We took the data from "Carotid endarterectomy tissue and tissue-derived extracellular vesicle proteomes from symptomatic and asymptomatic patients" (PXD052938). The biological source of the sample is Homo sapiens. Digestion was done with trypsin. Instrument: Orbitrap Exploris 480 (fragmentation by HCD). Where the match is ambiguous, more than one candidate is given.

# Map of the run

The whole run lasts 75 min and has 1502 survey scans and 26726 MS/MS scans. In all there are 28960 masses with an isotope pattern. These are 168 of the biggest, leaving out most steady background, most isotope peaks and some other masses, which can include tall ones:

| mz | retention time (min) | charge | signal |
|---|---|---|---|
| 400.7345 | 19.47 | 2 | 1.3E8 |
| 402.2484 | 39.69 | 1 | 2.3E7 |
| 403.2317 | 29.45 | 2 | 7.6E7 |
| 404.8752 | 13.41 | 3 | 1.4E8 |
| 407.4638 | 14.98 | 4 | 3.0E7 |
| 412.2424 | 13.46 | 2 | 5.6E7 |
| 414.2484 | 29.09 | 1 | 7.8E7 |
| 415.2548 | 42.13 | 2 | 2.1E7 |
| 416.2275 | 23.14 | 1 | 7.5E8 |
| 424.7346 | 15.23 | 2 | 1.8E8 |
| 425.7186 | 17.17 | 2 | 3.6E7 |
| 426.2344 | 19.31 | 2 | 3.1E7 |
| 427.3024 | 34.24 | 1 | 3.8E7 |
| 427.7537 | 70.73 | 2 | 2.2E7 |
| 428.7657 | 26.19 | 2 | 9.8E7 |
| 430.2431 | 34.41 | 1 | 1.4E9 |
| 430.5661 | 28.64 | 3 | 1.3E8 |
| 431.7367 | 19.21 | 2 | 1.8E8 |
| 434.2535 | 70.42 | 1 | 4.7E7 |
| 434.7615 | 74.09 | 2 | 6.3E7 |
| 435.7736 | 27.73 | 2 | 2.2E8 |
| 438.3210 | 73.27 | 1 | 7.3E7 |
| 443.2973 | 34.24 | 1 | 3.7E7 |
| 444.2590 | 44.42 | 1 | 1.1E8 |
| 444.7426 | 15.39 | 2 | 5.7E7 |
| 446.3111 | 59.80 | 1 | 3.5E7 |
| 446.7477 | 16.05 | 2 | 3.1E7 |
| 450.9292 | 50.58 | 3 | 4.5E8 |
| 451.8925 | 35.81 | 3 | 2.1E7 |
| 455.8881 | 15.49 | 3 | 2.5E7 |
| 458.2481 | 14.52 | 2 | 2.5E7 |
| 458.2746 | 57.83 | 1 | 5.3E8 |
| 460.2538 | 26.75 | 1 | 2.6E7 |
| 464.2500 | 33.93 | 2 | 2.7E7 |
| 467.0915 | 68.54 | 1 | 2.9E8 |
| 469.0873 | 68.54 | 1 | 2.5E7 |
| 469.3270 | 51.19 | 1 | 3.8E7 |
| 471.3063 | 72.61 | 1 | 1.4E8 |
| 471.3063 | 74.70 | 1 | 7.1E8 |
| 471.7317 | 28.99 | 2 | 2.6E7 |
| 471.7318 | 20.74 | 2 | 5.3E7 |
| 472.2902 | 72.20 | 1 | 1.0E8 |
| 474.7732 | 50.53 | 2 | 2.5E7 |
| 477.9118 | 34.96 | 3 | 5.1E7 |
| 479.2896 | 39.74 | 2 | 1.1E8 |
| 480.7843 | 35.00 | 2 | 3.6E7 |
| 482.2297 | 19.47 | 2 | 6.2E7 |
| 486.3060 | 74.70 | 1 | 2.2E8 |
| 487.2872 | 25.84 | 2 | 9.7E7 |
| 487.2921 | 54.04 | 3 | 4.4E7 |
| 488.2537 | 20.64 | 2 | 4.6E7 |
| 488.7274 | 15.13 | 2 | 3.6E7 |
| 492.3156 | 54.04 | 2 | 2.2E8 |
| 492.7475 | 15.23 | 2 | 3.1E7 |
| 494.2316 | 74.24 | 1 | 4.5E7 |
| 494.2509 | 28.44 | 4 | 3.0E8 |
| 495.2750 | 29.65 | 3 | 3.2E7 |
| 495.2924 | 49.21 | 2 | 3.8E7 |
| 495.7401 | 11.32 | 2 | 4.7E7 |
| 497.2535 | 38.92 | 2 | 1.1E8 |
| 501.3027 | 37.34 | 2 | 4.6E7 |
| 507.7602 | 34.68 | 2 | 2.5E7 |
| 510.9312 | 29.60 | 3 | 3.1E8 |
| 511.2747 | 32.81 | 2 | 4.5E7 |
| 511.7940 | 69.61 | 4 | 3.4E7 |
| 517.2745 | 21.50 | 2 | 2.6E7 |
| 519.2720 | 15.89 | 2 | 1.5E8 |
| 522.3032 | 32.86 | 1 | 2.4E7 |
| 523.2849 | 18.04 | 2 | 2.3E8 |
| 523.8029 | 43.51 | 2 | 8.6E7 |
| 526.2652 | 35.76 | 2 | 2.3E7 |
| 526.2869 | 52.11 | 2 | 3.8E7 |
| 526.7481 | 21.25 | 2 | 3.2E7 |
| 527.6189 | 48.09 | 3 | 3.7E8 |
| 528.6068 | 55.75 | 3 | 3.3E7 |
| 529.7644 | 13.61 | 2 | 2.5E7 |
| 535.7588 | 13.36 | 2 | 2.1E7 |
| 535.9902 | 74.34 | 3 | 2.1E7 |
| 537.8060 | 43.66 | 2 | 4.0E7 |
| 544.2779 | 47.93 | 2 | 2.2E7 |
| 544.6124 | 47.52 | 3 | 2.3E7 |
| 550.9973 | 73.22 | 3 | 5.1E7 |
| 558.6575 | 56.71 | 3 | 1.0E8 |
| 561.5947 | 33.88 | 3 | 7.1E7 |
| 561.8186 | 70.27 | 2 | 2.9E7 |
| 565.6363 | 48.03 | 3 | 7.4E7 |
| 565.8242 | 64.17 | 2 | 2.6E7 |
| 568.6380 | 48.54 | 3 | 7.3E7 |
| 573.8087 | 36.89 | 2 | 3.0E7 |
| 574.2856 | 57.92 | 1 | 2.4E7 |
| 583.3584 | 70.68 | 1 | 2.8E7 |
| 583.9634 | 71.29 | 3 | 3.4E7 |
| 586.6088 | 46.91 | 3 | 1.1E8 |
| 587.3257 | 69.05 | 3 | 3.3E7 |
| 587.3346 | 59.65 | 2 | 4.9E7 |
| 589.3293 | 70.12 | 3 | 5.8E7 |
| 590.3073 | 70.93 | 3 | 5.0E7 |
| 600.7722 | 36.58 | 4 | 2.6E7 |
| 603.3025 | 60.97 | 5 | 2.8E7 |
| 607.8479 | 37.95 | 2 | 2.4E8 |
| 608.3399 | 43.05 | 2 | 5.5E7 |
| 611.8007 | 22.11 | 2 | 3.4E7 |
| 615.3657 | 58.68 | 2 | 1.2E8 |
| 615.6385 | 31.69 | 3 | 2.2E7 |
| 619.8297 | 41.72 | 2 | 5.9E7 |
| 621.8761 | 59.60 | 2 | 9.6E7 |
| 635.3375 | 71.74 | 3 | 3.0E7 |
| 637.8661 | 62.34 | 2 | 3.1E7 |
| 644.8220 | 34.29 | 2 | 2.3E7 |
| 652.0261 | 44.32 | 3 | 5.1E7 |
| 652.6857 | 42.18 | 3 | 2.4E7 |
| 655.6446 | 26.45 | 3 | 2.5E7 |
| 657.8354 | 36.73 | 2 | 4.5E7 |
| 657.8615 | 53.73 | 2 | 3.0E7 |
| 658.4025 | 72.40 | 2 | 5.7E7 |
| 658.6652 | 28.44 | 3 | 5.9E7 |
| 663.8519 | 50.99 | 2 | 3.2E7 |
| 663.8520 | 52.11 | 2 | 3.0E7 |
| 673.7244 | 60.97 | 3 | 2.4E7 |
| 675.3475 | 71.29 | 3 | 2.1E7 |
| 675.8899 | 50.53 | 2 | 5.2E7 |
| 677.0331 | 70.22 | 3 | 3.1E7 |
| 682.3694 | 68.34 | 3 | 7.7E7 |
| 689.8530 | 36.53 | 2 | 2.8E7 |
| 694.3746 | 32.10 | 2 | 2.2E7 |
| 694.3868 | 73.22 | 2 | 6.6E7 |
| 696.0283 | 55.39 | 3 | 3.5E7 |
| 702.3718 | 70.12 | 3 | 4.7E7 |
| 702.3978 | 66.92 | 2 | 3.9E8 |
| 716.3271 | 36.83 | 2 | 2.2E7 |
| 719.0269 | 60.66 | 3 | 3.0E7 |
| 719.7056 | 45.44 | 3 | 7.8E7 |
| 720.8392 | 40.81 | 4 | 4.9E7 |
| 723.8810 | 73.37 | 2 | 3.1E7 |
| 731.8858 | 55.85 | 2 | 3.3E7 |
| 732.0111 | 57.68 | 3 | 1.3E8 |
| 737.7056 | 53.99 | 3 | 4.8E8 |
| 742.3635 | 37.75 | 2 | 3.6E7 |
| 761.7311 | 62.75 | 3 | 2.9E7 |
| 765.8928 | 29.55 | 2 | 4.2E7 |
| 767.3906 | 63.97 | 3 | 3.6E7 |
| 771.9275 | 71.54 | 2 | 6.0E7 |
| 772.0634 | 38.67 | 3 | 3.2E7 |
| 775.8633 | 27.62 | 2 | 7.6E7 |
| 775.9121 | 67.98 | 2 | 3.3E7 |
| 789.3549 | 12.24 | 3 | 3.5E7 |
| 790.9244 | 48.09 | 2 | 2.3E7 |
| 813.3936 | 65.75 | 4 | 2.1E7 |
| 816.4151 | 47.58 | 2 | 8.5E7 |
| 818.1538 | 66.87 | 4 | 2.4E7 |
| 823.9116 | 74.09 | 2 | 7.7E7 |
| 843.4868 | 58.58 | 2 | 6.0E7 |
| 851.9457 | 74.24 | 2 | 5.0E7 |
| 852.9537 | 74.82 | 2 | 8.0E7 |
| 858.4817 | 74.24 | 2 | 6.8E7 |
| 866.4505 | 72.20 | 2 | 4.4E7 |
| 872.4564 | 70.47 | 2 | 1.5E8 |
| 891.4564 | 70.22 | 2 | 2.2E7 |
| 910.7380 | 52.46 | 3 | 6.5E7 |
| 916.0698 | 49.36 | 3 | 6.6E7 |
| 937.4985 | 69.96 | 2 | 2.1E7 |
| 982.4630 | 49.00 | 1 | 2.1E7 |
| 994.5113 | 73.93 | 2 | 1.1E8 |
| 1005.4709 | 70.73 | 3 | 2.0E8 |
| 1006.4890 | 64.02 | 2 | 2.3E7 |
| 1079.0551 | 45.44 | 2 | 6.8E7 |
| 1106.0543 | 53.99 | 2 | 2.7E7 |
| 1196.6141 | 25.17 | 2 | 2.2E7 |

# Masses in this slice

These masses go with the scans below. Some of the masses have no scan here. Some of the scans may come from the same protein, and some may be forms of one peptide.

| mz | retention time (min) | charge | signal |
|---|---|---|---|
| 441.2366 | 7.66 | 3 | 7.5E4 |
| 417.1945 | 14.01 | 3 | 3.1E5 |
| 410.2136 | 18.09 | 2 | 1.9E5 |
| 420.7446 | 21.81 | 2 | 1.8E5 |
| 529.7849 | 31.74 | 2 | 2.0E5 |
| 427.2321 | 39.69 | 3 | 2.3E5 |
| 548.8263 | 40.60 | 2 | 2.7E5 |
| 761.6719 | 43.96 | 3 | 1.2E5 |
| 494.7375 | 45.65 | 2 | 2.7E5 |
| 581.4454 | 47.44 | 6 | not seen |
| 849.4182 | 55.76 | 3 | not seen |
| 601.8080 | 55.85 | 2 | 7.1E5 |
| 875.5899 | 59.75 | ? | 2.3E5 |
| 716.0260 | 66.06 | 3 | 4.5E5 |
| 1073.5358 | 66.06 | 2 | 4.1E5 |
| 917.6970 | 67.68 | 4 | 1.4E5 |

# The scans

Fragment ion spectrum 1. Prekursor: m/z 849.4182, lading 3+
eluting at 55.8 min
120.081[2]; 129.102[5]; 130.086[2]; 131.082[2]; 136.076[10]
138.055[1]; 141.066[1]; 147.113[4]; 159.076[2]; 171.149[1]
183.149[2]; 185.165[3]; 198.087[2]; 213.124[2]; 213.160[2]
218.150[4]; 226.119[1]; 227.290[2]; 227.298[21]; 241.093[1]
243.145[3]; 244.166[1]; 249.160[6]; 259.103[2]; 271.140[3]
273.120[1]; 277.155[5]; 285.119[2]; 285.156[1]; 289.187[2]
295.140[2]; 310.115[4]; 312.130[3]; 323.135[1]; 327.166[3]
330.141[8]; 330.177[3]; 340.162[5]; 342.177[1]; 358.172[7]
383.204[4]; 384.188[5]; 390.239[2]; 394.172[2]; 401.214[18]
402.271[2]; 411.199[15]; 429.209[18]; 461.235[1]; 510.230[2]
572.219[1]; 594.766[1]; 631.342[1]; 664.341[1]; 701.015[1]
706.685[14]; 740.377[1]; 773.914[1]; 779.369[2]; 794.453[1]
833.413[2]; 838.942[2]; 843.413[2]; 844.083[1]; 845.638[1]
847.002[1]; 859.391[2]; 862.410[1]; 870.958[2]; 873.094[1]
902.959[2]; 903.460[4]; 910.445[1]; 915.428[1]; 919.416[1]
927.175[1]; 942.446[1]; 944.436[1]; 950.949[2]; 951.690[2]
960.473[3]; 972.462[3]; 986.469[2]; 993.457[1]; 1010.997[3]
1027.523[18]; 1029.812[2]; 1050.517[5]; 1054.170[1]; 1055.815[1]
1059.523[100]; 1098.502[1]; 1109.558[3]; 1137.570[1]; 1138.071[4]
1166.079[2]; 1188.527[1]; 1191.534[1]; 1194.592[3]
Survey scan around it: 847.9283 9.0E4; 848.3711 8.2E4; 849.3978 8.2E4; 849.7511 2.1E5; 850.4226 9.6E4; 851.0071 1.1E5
ID: ASGGGVPTDEEQATGLEREIM[Oxidation]LAAK (firm, 99%)
Ions assigned: y1-18 at 129.102; y1-17 at 130.086; a2 at 131.082; b2-18 at 141.066; y1 at 147.113; b2 at 159.076; b3-18 at 198.087; y2 at 218.150; int. SGGG at 259.103; int. GGGV at 271.140; b4 at 273.120; y3 at 289.187; b5-18 at 312.130; b5 at 330.141; int. QATG at 358.172; a6 at 401.214; y4 at 402.271; b6-18 at 411.199; b6 at 429.209; int. PTDEE at 572.219; y14^2 at 773.914; parent-18^3 at 843.413; y16-64^2 at 870.958; y16^2 at 902.959; y16^2+i at 903.460; y17^2 at 960.473; y18^2 at 1010.997; y19-64^2 at 1027.523; y19-18^2 at 1050.517; y19^2 at 1059.523; y21^2 at 1137.570; y22^2 at 1166.079; y23^2 at 1194.592

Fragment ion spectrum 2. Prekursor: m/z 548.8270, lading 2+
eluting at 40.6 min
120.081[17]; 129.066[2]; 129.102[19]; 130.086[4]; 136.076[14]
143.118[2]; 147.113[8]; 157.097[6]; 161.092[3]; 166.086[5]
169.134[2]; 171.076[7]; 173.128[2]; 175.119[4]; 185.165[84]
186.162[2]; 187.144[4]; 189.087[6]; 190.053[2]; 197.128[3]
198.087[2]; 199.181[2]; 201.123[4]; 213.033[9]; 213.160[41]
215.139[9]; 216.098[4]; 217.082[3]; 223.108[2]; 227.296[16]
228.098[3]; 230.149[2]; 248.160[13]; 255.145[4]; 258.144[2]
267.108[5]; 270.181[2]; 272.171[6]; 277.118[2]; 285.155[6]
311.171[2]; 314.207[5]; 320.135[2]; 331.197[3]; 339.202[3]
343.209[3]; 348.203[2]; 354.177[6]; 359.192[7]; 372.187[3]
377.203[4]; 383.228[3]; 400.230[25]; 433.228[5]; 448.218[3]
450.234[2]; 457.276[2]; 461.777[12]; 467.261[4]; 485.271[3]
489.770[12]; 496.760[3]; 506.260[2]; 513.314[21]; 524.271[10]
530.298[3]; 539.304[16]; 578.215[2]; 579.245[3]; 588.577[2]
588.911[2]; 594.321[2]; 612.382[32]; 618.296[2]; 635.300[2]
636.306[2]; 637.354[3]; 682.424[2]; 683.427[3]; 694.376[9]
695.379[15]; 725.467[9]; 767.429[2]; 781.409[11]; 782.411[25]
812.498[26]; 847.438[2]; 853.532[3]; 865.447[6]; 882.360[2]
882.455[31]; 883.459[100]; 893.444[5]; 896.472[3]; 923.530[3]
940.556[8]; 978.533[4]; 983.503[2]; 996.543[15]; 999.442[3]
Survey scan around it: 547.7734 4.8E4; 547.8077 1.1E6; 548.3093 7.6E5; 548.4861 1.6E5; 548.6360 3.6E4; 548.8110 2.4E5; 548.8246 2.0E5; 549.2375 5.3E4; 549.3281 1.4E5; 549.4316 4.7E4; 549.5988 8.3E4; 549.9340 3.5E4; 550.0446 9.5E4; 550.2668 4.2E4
ID: GVQSLVLGAPR (firm, 99%)
Ions assigned: a2 at 129.102; b2 at 157.097; y1 at 175.119; y2-17 at 255.145; int. VLG at 270.181; y2 at 272.171; b3 at 285.155; int. LGAP at 339.202; y3 at 343.209; b4-18 at 354.177; b4 at 372.187; y4 at 400.230; a5 at 457.276; y9-18^2 at 461.777; b5-18 at 467.261; b5 at 485.271; y5 at 513.314; y6 at 612.382; y7 at 725.467; y8 at 812.498; y9-17 at 923.530; y9 at 940.556
Apparently also in the isolation window: VLTSGIFETK/2 at m/z 547.81, with y1 at 147.113; b2 at 213.160; y2 at 248.160; b3 at 314.207; y3 at 377.203; y4 at 524.271; y5 at 637.354; y6 at 694.376; y7 at 781.409; y8 at 882.455

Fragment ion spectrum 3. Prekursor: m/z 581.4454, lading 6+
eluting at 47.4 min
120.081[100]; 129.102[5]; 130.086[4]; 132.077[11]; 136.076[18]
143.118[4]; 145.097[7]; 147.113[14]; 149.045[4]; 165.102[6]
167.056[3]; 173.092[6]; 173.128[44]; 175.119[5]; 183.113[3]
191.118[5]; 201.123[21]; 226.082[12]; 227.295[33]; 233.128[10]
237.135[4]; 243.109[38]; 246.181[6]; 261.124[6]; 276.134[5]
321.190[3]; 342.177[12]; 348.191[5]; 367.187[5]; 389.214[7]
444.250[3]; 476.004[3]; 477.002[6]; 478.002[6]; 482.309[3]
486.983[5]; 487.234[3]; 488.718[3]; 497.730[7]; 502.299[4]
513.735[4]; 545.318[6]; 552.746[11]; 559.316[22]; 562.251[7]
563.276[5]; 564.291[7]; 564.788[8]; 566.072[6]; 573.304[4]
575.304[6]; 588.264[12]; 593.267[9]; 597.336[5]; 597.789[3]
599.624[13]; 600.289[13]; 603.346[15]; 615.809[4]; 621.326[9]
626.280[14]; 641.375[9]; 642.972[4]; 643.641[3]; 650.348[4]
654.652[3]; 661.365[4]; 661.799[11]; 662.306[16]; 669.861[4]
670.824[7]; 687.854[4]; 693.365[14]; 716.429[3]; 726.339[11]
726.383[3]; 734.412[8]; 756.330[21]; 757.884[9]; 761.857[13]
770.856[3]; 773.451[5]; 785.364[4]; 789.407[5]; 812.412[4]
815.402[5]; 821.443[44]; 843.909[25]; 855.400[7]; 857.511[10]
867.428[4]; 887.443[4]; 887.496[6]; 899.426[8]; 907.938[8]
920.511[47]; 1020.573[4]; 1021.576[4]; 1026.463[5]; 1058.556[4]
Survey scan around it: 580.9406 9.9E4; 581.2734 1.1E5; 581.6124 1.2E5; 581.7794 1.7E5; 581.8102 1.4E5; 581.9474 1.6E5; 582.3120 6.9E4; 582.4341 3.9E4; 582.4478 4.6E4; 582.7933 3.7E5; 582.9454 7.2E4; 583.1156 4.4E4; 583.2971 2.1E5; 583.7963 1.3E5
ID: SLFPGHPHSAYEQAFQGDESVRIDAM[Oxidation]DVHVK (firm, 99%)
Ions assigned: immonium F at 120.081; y1-18 at 129.102; y1-17 at 130.086; immonium Y at 136.076; y1 at 147.113; a2 at 173.128; b2-18 at 183.113; b2 at 201.123; y2 at 246.181; b3 at 348.191; y4 at 482.309; y5 at 597.336; b11^2 at 597.789; y17^3 at 654.652; y12-64^2 at 661.365; b12^2 at 662.306; y12^2 at 693.365; b13^2 at 726.339; y13^2 at 757.884; b14^2 at 761.857; y7 at 815.402; y15^2 at 843.909; b16^2 at 899.426; y16^2 at 907.938

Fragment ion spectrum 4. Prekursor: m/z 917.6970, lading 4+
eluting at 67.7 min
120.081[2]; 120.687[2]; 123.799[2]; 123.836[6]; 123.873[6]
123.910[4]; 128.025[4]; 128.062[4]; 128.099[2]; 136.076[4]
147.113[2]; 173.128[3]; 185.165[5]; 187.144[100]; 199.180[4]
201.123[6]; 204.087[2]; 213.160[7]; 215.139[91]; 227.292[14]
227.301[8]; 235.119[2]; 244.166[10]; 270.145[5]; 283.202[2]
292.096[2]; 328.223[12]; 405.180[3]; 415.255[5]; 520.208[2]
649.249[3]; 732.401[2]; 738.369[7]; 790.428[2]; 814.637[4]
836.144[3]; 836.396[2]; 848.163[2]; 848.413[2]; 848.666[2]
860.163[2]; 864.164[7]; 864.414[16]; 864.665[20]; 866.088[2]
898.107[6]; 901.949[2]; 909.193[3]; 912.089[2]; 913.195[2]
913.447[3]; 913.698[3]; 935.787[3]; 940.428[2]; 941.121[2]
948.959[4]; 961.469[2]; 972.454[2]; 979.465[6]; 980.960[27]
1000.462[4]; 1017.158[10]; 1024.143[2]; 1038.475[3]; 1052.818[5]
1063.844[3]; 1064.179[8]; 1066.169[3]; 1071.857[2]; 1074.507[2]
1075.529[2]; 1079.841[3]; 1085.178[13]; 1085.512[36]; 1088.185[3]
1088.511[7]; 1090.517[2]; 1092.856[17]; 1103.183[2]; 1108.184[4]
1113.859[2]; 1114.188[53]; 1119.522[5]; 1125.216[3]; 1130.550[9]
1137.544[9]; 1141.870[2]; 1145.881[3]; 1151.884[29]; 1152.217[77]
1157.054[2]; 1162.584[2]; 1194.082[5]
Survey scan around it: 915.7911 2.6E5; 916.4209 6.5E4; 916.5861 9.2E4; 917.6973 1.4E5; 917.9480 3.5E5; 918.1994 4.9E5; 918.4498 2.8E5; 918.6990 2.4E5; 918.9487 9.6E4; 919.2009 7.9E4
ID: TLISGM[Oxidation]IDEPHAIVVDPLRGTM[Oxidation]YWSDWGNHPK (firm, 99%)
Ions assigned: immonium Y at 136.076; y1 at 147.113; int. IS-28 at 173.128; int. IV-28 at 185.165; a2 at 187.144; int. IS at 201.123; int. IV at 213.160; b2 at 215.139; int. PH at 235.119; y2 at 244.166; int. SGM[Oxidation] at 292.096; b3 at 328.223; int. ISGM[Oxidation] at 405.180; b4 at 415.255; b7 at 732.401; y6 at 738.369; y30^4 at 864.164; y30^4+i at 864.414; y30^4+2i at 864.665; y23^3 at 898.107; parent-18^4 at 913.195; parent-17^4 at 913.447; parent-17^4+i at 913.698; y8 at 940.428; y24^3 at 941.121; y16-64^2 at 948.959; y16-17^2 at 972.454; y25^3 at 979.465; y16^2 at 980.960; y26^3 at 1017.158; y17^2 at 1038.475; y27^3 at 1066.169; y28^3 at 1085.178; y28^3+i at 1085.512; y29^3 at 1114.188; y19^2 at 1137.544; y30^3 at 1151.884; y30^3+i at 1152.217; y20^2 at 1194.082

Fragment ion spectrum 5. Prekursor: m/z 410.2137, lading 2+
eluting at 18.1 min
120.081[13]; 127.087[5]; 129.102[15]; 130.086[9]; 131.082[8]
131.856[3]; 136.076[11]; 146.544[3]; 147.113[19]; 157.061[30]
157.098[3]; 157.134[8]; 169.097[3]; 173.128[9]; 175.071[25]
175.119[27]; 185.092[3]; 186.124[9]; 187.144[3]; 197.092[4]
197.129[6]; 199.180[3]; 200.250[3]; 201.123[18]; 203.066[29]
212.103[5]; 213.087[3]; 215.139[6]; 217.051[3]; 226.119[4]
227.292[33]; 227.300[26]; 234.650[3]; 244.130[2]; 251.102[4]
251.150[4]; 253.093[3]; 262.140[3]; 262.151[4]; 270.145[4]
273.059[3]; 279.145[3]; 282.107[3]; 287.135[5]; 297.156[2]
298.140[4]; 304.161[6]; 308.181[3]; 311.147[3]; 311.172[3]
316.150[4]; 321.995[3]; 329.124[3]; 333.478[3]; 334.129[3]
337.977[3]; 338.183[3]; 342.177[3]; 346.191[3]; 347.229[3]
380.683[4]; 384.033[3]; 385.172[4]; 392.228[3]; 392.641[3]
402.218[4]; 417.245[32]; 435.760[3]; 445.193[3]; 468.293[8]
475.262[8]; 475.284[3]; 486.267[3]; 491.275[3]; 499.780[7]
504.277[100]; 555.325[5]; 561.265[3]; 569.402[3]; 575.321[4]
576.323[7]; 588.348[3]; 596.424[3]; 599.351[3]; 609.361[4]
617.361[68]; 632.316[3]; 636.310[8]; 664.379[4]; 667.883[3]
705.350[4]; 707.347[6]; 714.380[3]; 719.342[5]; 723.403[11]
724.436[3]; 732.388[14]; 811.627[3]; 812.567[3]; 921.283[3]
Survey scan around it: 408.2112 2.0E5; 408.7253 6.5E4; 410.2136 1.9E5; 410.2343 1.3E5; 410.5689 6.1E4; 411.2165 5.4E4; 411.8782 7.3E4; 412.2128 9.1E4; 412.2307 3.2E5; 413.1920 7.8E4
ID: SDLSLER (firm, 99%)
Ions assigned: int. LS-28 at 173.128; a2 at 175.071; y1 at 175.119; int. LS at 201.123; b2 at 203.066; y4-17^2 at 244.130; y2-17 at 287.135; b3-18 at 298.140; y2 at 304.161; b3 at 316.150; b4-18 at 385.172; y3 at 417.245; y4-18 at 486.267; y4 at 504.277; y5-18 at 599.351; y5 at 617.361; y6-18 at 714.380; y6 at 732.388

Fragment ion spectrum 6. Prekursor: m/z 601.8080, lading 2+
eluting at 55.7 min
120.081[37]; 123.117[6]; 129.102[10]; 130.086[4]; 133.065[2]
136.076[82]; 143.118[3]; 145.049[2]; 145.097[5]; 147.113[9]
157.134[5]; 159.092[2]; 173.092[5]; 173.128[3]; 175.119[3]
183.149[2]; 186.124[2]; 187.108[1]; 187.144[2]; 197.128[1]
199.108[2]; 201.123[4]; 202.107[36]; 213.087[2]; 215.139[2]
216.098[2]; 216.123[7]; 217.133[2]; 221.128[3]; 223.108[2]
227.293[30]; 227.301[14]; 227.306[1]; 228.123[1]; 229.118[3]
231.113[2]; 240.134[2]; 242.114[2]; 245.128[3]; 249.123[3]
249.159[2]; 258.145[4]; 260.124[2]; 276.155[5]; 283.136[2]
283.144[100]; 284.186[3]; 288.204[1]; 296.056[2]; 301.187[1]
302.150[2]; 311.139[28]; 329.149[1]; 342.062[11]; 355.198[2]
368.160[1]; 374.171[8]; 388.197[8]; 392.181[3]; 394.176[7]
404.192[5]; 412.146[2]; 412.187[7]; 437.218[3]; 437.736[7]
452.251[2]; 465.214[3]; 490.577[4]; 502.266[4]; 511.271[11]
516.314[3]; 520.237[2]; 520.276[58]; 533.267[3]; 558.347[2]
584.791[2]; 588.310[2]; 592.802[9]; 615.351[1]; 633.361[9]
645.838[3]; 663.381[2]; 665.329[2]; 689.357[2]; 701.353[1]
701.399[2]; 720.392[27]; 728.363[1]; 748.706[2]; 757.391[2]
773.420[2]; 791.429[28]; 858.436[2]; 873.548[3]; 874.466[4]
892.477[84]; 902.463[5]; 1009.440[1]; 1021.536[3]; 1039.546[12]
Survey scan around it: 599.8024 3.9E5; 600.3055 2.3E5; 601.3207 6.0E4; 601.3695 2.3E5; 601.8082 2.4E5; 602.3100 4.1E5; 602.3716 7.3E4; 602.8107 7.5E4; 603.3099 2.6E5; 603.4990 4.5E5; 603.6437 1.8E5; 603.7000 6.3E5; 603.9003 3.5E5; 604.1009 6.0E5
ID: YFTASLPFEK (firm, 99%)
Ions assigned: immonium F at 120.081; y1-18 at 129.102; y1-17 at 130.086; immonium Y at 136.076; int. TA-28 at 145.097; y1 at 147.113; int. TA at 173.092; int. SL-28 at 173.128; int. SL at 201.123; int. PF-28 at 217.133; int. FT-28 at 221.128; int. FT-18 at 231.113; int. TAS-18 at 242.114; int. PF at 245.128; int. FT at 249.123; y2-18 at 258.145; int. TAS at 260.124; y2 at 276.155; a2 at 283.144; b2 at 311.139; int. PFE at 374.171; b3-18 at 394.176; b3 at 412.187; y8-18^2 at 437.736; b4-18 at 465.214; y4-18 at 502.266; y9-18^2 at 511.271; y4 at 520.276; parent-18^2 at 592.802; y5-18 at 615.351; y5 at 633.361; b6-18 at 665.329; y6 at 720.392; y7-18 at 773.420; y7 at 791.429; y8-18 at 874.466; y8 at 892.477; y9-18 at 1021.536; y9 at 1039.546

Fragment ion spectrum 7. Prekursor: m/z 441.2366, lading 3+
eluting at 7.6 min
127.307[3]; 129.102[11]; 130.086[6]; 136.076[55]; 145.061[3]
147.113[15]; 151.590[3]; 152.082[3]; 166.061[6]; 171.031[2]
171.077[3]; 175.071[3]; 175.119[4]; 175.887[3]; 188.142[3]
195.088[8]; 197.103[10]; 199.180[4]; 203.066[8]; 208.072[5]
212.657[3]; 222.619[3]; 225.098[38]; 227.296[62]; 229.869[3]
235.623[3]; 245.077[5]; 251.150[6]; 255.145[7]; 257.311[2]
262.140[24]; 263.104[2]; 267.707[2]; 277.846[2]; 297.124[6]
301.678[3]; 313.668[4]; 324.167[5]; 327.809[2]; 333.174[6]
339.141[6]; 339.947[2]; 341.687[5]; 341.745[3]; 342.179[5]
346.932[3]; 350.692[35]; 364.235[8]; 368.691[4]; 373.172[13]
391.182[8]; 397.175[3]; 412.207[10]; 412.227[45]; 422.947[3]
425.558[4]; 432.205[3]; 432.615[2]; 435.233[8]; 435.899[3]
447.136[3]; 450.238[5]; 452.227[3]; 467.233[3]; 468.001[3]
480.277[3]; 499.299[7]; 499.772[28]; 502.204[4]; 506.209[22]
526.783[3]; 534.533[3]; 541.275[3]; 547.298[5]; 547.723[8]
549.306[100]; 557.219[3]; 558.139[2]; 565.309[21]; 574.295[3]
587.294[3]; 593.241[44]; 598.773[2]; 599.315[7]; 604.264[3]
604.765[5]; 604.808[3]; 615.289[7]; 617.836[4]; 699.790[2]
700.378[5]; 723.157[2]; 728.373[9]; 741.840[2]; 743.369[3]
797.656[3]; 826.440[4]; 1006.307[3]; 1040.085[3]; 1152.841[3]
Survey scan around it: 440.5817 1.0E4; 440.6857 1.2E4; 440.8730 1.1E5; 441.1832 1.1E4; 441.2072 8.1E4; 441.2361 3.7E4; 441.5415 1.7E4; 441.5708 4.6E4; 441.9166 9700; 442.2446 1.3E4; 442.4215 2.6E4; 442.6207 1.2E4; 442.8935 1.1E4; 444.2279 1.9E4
ID: SHVVREDLNPR (firm, 99%)
Ions assigned: y1 at 175.119; a2 at 197.103; b2 at 225.098; y2-17 at 255.145; b3 at 324.167; b7^2 at 412.207; y10^3 at 412.227; parent-18^3 at 435.233; y7^2 at 450.238; y4 at 499.299; y8^2 at 499.772; y9^2 at 549.306; b10^2 at 574.295; y10^2 at 617.836; y6 at 743.369

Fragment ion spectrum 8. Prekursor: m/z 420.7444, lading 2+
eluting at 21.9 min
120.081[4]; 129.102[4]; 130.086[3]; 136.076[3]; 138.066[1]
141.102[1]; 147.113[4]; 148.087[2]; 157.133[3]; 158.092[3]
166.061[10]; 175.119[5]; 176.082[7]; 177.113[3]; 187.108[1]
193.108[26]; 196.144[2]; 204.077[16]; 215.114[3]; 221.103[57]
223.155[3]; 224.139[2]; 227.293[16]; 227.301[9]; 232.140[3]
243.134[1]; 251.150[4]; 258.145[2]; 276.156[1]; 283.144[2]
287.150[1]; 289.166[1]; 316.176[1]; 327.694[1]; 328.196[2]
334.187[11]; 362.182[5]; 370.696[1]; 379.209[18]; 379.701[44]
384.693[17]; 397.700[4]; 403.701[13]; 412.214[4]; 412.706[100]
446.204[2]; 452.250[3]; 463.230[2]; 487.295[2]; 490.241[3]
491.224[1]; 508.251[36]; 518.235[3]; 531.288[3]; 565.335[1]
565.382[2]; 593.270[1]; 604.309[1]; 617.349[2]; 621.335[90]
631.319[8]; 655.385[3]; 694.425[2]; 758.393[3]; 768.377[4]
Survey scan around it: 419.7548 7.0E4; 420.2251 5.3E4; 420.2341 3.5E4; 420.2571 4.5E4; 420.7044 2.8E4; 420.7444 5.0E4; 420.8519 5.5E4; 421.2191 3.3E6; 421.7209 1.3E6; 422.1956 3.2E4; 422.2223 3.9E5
ID: EPKPLEK (good, 90%)
Ions assigned: y1-18 at 129.102; y1-17 at 130.086; y1 at 147.113; y2-18 at 258.145; y2 at 276.156; b4 at 452.250; b5 at 565.335; y6-17 at 694.425

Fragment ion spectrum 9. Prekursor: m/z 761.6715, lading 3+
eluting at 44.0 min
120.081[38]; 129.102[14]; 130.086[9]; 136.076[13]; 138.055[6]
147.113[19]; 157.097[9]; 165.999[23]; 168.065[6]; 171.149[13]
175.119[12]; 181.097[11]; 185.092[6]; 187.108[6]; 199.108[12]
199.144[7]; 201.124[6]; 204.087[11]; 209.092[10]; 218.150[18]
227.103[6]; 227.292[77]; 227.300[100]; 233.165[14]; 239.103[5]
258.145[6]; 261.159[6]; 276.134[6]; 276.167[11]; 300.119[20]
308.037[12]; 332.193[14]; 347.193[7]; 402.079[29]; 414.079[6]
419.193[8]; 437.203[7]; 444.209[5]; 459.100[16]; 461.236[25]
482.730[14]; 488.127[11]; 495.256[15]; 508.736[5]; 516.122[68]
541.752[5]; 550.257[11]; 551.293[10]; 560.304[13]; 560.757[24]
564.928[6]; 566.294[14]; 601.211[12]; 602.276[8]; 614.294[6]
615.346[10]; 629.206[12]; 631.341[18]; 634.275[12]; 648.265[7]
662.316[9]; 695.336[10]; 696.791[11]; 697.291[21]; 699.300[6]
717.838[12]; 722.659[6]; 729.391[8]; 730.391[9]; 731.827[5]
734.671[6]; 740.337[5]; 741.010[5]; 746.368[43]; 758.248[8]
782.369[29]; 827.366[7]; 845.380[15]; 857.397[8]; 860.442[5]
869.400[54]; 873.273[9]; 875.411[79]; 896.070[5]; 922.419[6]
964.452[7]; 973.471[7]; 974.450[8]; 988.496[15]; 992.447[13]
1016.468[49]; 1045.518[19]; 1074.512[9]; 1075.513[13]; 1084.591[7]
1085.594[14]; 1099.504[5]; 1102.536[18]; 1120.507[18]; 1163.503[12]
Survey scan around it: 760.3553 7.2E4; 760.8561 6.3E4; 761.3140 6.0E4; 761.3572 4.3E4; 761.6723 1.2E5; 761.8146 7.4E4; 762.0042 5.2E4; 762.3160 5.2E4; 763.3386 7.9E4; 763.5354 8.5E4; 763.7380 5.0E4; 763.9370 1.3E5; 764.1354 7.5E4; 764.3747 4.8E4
ID: LFSHEGSSFQM[Oxidation]FSSEAYGQK (firm, 99%)
Ions assigned: immonium F at 120.081; y1-18 at 129.102; y1-17 at 130.086; immonium Y at 136.076; y1 at 147.113; a2 at 233.165; y2-17 at 258.145; b2 at 261.159; y3 at 332.193; y4 at 495.256; y9^2 at 508.736; b10^2 at 560.757; y5 at 566.294; b5 at 614.294; b11^2 at 634.275; y6 at 695.336; b12-17^2 at 699.300; b7-18 at 740.337; y7 at 782.369; b8-18 at 827.366; b8 at 845.380; y8 at 869.400; a9 at 964.452; b9 at 992.447; y9 at 1016.468; y10-64 at 1099.504; b10 at 1120.507; y10 at 1163.503

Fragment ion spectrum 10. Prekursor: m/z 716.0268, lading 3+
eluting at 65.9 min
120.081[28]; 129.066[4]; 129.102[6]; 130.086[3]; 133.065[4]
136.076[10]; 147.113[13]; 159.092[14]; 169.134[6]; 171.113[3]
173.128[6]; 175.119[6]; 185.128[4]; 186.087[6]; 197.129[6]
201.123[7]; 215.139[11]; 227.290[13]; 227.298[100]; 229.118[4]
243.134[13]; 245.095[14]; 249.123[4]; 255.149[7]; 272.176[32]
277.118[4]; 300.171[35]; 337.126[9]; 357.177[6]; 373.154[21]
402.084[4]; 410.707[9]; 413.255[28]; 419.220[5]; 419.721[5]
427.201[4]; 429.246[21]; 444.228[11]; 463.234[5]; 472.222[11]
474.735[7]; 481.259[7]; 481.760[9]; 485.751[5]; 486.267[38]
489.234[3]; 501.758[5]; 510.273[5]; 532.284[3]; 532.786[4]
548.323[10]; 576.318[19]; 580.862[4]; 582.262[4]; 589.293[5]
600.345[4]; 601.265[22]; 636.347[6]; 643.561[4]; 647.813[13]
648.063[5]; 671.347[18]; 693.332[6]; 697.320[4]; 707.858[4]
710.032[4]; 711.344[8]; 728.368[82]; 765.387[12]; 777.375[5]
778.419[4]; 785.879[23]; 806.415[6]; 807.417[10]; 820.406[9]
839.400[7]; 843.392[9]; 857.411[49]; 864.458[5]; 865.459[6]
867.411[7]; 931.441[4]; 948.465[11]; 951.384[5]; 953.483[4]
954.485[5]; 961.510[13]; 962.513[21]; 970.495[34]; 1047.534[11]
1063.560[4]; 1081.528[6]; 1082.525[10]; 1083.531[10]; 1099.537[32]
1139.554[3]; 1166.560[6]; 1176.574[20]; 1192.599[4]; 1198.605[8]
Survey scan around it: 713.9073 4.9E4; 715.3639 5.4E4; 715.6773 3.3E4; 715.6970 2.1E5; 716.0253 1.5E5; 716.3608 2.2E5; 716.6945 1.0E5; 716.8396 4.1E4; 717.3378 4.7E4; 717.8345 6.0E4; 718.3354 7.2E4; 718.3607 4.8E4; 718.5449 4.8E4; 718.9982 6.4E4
ID: WLLYPM[Oxidation]QVELEGGQGPGQK (firm, 99%)
Ions assigned: y1-18 at 129.102; y1-17 at 130.086; immonium Y at 136.076; y1 at 147.113; immonium W at 159.092; int. GQ at 186.087; int. VE-28 at 201.123; int. EL-28 at 215.139; int. VE at 229.118; int. EL at 243.134; int. PM[Oxidation] at 245.095; a2 at 272.176; b2 at 300.171; int. QVE at 357.177; int. PM[Oxidation]Q at 373.154; b3 at 413.255; y4 at 429.246; int. PM[Oxidation]QV at 472.222; y10^2 at 485.751; y5 at 486.267; a4 at 548.323; b4 at 576.318; int. PM[Oxidation]QVE at 601.265; y7 at 671.347; y8-17 at 711.344; y8 at 728.368; y15^2 at 785.879; b6 at 820.406; y9-18 at 839.400; y9 at 857.411; y16^2 at 867.411; b7-17 at 931.441; b7 at 948.465; y10 at 970.495; b8 at 1047.534; y11-18 at 1081.528; y11 at 1099.537; b9 at 1176.574; y12 at 1198.605

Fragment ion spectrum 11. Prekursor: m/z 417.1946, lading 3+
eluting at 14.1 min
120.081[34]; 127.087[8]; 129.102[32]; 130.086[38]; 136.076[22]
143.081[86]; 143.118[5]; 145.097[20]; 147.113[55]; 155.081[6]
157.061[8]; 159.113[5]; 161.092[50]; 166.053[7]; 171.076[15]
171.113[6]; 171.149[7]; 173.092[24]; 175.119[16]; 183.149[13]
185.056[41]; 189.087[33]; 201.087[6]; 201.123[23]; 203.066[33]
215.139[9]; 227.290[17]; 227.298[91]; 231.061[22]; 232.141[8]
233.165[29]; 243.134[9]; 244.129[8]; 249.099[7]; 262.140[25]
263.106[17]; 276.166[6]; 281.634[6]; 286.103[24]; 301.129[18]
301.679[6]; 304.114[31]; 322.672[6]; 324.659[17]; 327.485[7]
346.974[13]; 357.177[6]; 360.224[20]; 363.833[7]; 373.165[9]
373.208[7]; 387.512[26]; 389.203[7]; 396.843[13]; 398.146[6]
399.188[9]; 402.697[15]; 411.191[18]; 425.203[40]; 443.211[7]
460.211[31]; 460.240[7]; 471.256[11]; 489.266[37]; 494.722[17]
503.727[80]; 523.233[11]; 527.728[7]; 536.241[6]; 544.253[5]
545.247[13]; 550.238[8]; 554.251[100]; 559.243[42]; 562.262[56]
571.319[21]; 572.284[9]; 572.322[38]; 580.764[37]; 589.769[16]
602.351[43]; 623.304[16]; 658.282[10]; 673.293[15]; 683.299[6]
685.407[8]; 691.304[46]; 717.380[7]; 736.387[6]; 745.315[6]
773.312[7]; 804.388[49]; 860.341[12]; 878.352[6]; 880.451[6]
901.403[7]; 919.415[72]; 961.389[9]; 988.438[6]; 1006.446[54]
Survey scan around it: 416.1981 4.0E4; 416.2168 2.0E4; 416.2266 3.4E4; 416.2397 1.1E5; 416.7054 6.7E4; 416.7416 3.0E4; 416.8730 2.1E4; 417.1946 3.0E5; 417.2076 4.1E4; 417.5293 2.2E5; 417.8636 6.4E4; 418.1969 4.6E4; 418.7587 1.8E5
ID: AATSDLEHYDK (firm, 99%)
Ions assigned: y1-18 at 129.102; y1-17 at 130.086; immonium Y at 136.076; b2 at 143.081; int. AT-28 at 145.097; y1 at 147.113; int. AT-18 at 155.081; int. TS-28 at 161.092; int. TS-18 at 171.076; int. AT at 173.092; int. SD-18 at 185.056; int. TS at 189.087; int. SD at 203.066; int. LE-28 at 215.139; int. LE at 243.134; b3 at 244.129; y2 at 262.140; y4^2 at 281.634; int. TSD-18 at 286.103; int. HY at 301.129; int. TSD at 304.114; y6^2 at 402.697; parent-18^3 at 411.191; y3 at 425.203; y7^2 at 460.211; b9^2 at 494.722; y8^2 at 503.727; y4-18 at 544.253; y9-18^2 at 545.247; y9^2 at 554.251; y4 at 562.262; y10-18^2 at 580.764; y10^2 at 589.769; y5-18 at 673.293; y5 at 691.304; y6 at 804.388; y7-18 at 901.403; y7 at 919.415; b9 at 988.438; y8 at 1006.446
Apparently also in the isolation window: DDLENVK/2 at m/z 416.71, with b2 at 231.061; y3 at 360.224; y4 at 489.266; y5 at 602.351; y6 at 717.380

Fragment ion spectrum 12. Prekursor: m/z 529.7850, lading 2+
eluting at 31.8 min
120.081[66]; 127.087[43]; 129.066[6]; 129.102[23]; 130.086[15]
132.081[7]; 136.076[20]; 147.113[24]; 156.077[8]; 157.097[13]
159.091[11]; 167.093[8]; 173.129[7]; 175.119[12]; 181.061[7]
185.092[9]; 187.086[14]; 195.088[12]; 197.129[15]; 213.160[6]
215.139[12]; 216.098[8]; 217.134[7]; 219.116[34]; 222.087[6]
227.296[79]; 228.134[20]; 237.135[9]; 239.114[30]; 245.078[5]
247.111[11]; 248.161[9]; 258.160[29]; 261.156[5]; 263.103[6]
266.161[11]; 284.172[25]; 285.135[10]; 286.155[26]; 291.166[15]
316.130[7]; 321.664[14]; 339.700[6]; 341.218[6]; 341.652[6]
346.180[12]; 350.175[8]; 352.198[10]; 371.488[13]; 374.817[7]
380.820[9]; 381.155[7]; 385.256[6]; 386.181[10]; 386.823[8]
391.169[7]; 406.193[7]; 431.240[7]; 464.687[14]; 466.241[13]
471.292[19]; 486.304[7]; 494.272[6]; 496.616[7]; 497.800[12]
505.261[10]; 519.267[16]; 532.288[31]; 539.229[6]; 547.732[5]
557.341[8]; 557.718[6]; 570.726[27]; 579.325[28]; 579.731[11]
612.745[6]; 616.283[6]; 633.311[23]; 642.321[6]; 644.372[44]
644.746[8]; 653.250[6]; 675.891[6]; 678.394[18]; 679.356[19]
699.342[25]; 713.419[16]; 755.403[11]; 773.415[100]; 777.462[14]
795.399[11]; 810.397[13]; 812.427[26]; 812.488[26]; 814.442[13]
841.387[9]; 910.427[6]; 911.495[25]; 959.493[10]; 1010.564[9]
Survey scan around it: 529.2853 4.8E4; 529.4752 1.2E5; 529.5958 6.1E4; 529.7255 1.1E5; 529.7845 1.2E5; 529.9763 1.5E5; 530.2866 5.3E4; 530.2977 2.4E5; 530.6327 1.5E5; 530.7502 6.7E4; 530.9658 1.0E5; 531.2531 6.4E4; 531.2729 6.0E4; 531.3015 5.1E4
ID: VWESATPLR (firm, 99%)
Ions assigned: immonium W at 159.091; y1 at 175.119; a2 at 258.160; b2 at 286.155; y3 at 385.256; y4 at 486.304; y5 at 557.341; y6 at 644.372; y7-18 at 755.403; y7 at 773.415; y8 at 959.493
Apparently also in the isolation window: PSQM[Oxidation]EHAMETM[Oxidation]MFTFHK/4 at m/z 529.48, with y1 at 147.113; b2 at 185.092; y2 at 284.172; y3 at 431.240; y4 at 532.288; y5 at 679.356; y6 at 810.397

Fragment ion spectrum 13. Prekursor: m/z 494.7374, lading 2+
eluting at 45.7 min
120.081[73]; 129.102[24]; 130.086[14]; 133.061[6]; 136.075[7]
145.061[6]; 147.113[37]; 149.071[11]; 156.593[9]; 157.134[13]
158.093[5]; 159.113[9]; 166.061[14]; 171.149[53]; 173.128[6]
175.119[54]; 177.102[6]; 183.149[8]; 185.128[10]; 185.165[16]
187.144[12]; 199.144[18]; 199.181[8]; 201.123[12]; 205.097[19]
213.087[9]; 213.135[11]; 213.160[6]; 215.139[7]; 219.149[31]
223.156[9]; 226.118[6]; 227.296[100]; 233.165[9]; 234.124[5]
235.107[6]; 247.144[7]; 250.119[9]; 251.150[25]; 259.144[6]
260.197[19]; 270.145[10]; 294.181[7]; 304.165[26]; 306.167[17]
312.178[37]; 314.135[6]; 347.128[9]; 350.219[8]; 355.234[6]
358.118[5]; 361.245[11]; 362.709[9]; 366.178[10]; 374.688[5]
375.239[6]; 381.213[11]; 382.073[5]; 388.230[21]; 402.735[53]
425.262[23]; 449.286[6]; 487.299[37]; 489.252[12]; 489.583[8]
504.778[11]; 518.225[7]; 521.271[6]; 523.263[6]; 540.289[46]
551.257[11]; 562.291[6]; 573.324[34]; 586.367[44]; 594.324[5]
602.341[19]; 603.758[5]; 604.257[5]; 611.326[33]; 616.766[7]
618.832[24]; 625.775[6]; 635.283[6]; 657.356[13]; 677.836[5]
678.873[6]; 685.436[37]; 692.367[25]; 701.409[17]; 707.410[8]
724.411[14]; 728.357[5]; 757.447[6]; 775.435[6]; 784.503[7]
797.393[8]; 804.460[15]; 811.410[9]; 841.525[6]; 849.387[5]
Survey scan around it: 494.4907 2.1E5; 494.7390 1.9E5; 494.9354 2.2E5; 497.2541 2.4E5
ID: unknown

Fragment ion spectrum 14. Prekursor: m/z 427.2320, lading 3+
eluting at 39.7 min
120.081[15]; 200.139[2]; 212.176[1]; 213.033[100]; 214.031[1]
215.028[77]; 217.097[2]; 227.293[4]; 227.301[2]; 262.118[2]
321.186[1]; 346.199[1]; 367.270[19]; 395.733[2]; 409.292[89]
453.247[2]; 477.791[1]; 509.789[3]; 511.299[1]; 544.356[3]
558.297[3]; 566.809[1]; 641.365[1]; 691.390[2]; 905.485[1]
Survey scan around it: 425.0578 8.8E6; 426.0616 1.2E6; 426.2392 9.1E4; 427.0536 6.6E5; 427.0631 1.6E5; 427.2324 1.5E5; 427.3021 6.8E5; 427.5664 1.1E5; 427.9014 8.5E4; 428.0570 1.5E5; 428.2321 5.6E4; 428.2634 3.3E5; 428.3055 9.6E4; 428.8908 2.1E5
ID: FNLDVM[Oxidation]GALRK (good, 90%)
Ions assigned: immonium F at 120.081; y3-17^2 at 200.139; b2 at 262.118; y6^2 at 346.199; y7^2 at 395.733; y8^2 at 453.247; y9-64^2 at 477.791; y9^2 at 509.789; y5 at 544.356; y10^2 at 566.809; y6 at 691.390; y8 at 905.485

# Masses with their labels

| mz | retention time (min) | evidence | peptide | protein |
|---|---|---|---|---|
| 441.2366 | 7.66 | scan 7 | SHVVREDLNPR | ESYT1 |
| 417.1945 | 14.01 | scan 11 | AATSDLEHYDK | NUCB2 |
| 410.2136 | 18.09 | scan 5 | SDLSLER | PTGFRN |
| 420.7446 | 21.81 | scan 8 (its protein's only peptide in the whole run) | EPKPLEK | DNAJC12 (rests on one peptide) |
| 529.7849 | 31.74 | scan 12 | VWESATPLR | MMP14 |
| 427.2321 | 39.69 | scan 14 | FNLDVM[Oxidation]GALRK | ITGA7 |
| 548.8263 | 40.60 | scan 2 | GVQSLVLGAPR | ITGAX |
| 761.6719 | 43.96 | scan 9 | LFSHEGSSFQM[Oxidation]FSSEAYGQK | MELTF |
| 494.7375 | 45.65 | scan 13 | unlabelled | - |
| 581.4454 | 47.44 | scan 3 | SLFPGHPHSAYEQAFQGDESVRIDAM[Oxidation]DVHVK | LRP1 |
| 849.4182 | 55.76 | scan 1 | ASGGGVPTDEEQATGLEREIM[Oxidation]LAAK | COX5B |
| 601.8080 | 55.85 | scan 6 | YFTASLPFEK | ITGAX |
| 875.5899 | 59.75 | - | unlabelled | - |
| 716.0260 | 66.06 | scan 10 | WLLYPM[Oxidation]QVELEGGQGPGQK | ITGA7 |
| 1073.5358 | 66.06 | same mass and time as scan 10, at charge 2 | WLLYPM[Oxidation]QVELEGGQGPGQK | ITGA7 |
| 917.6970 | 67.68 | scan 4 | TLISGM[Oxidation]IDEPHAIVVDPLRGTM[Oxidation]YWSDWGNHPK | LRP1 |

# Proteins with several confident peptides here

- Scans 2 and 6: 2 peptides of Integrin alpha-X (ITGAX, P20702). These scans cover residues 416-426 and 760-769 of its 1163 residues.
- Scans 3 and 4: 2 peptides of Prolow-density lipoprotein receptor-related protein 1 (LRP1, Q07954). These scans cover residues 3880-3910 and 3994-4025 of its 4544 residues.
- Scans 10 and 14: 2 peptides of Integrin alpha-7 (ITGA7, Q13683). These scans cover residues 34-44 and 918-936 of its 1181 residues.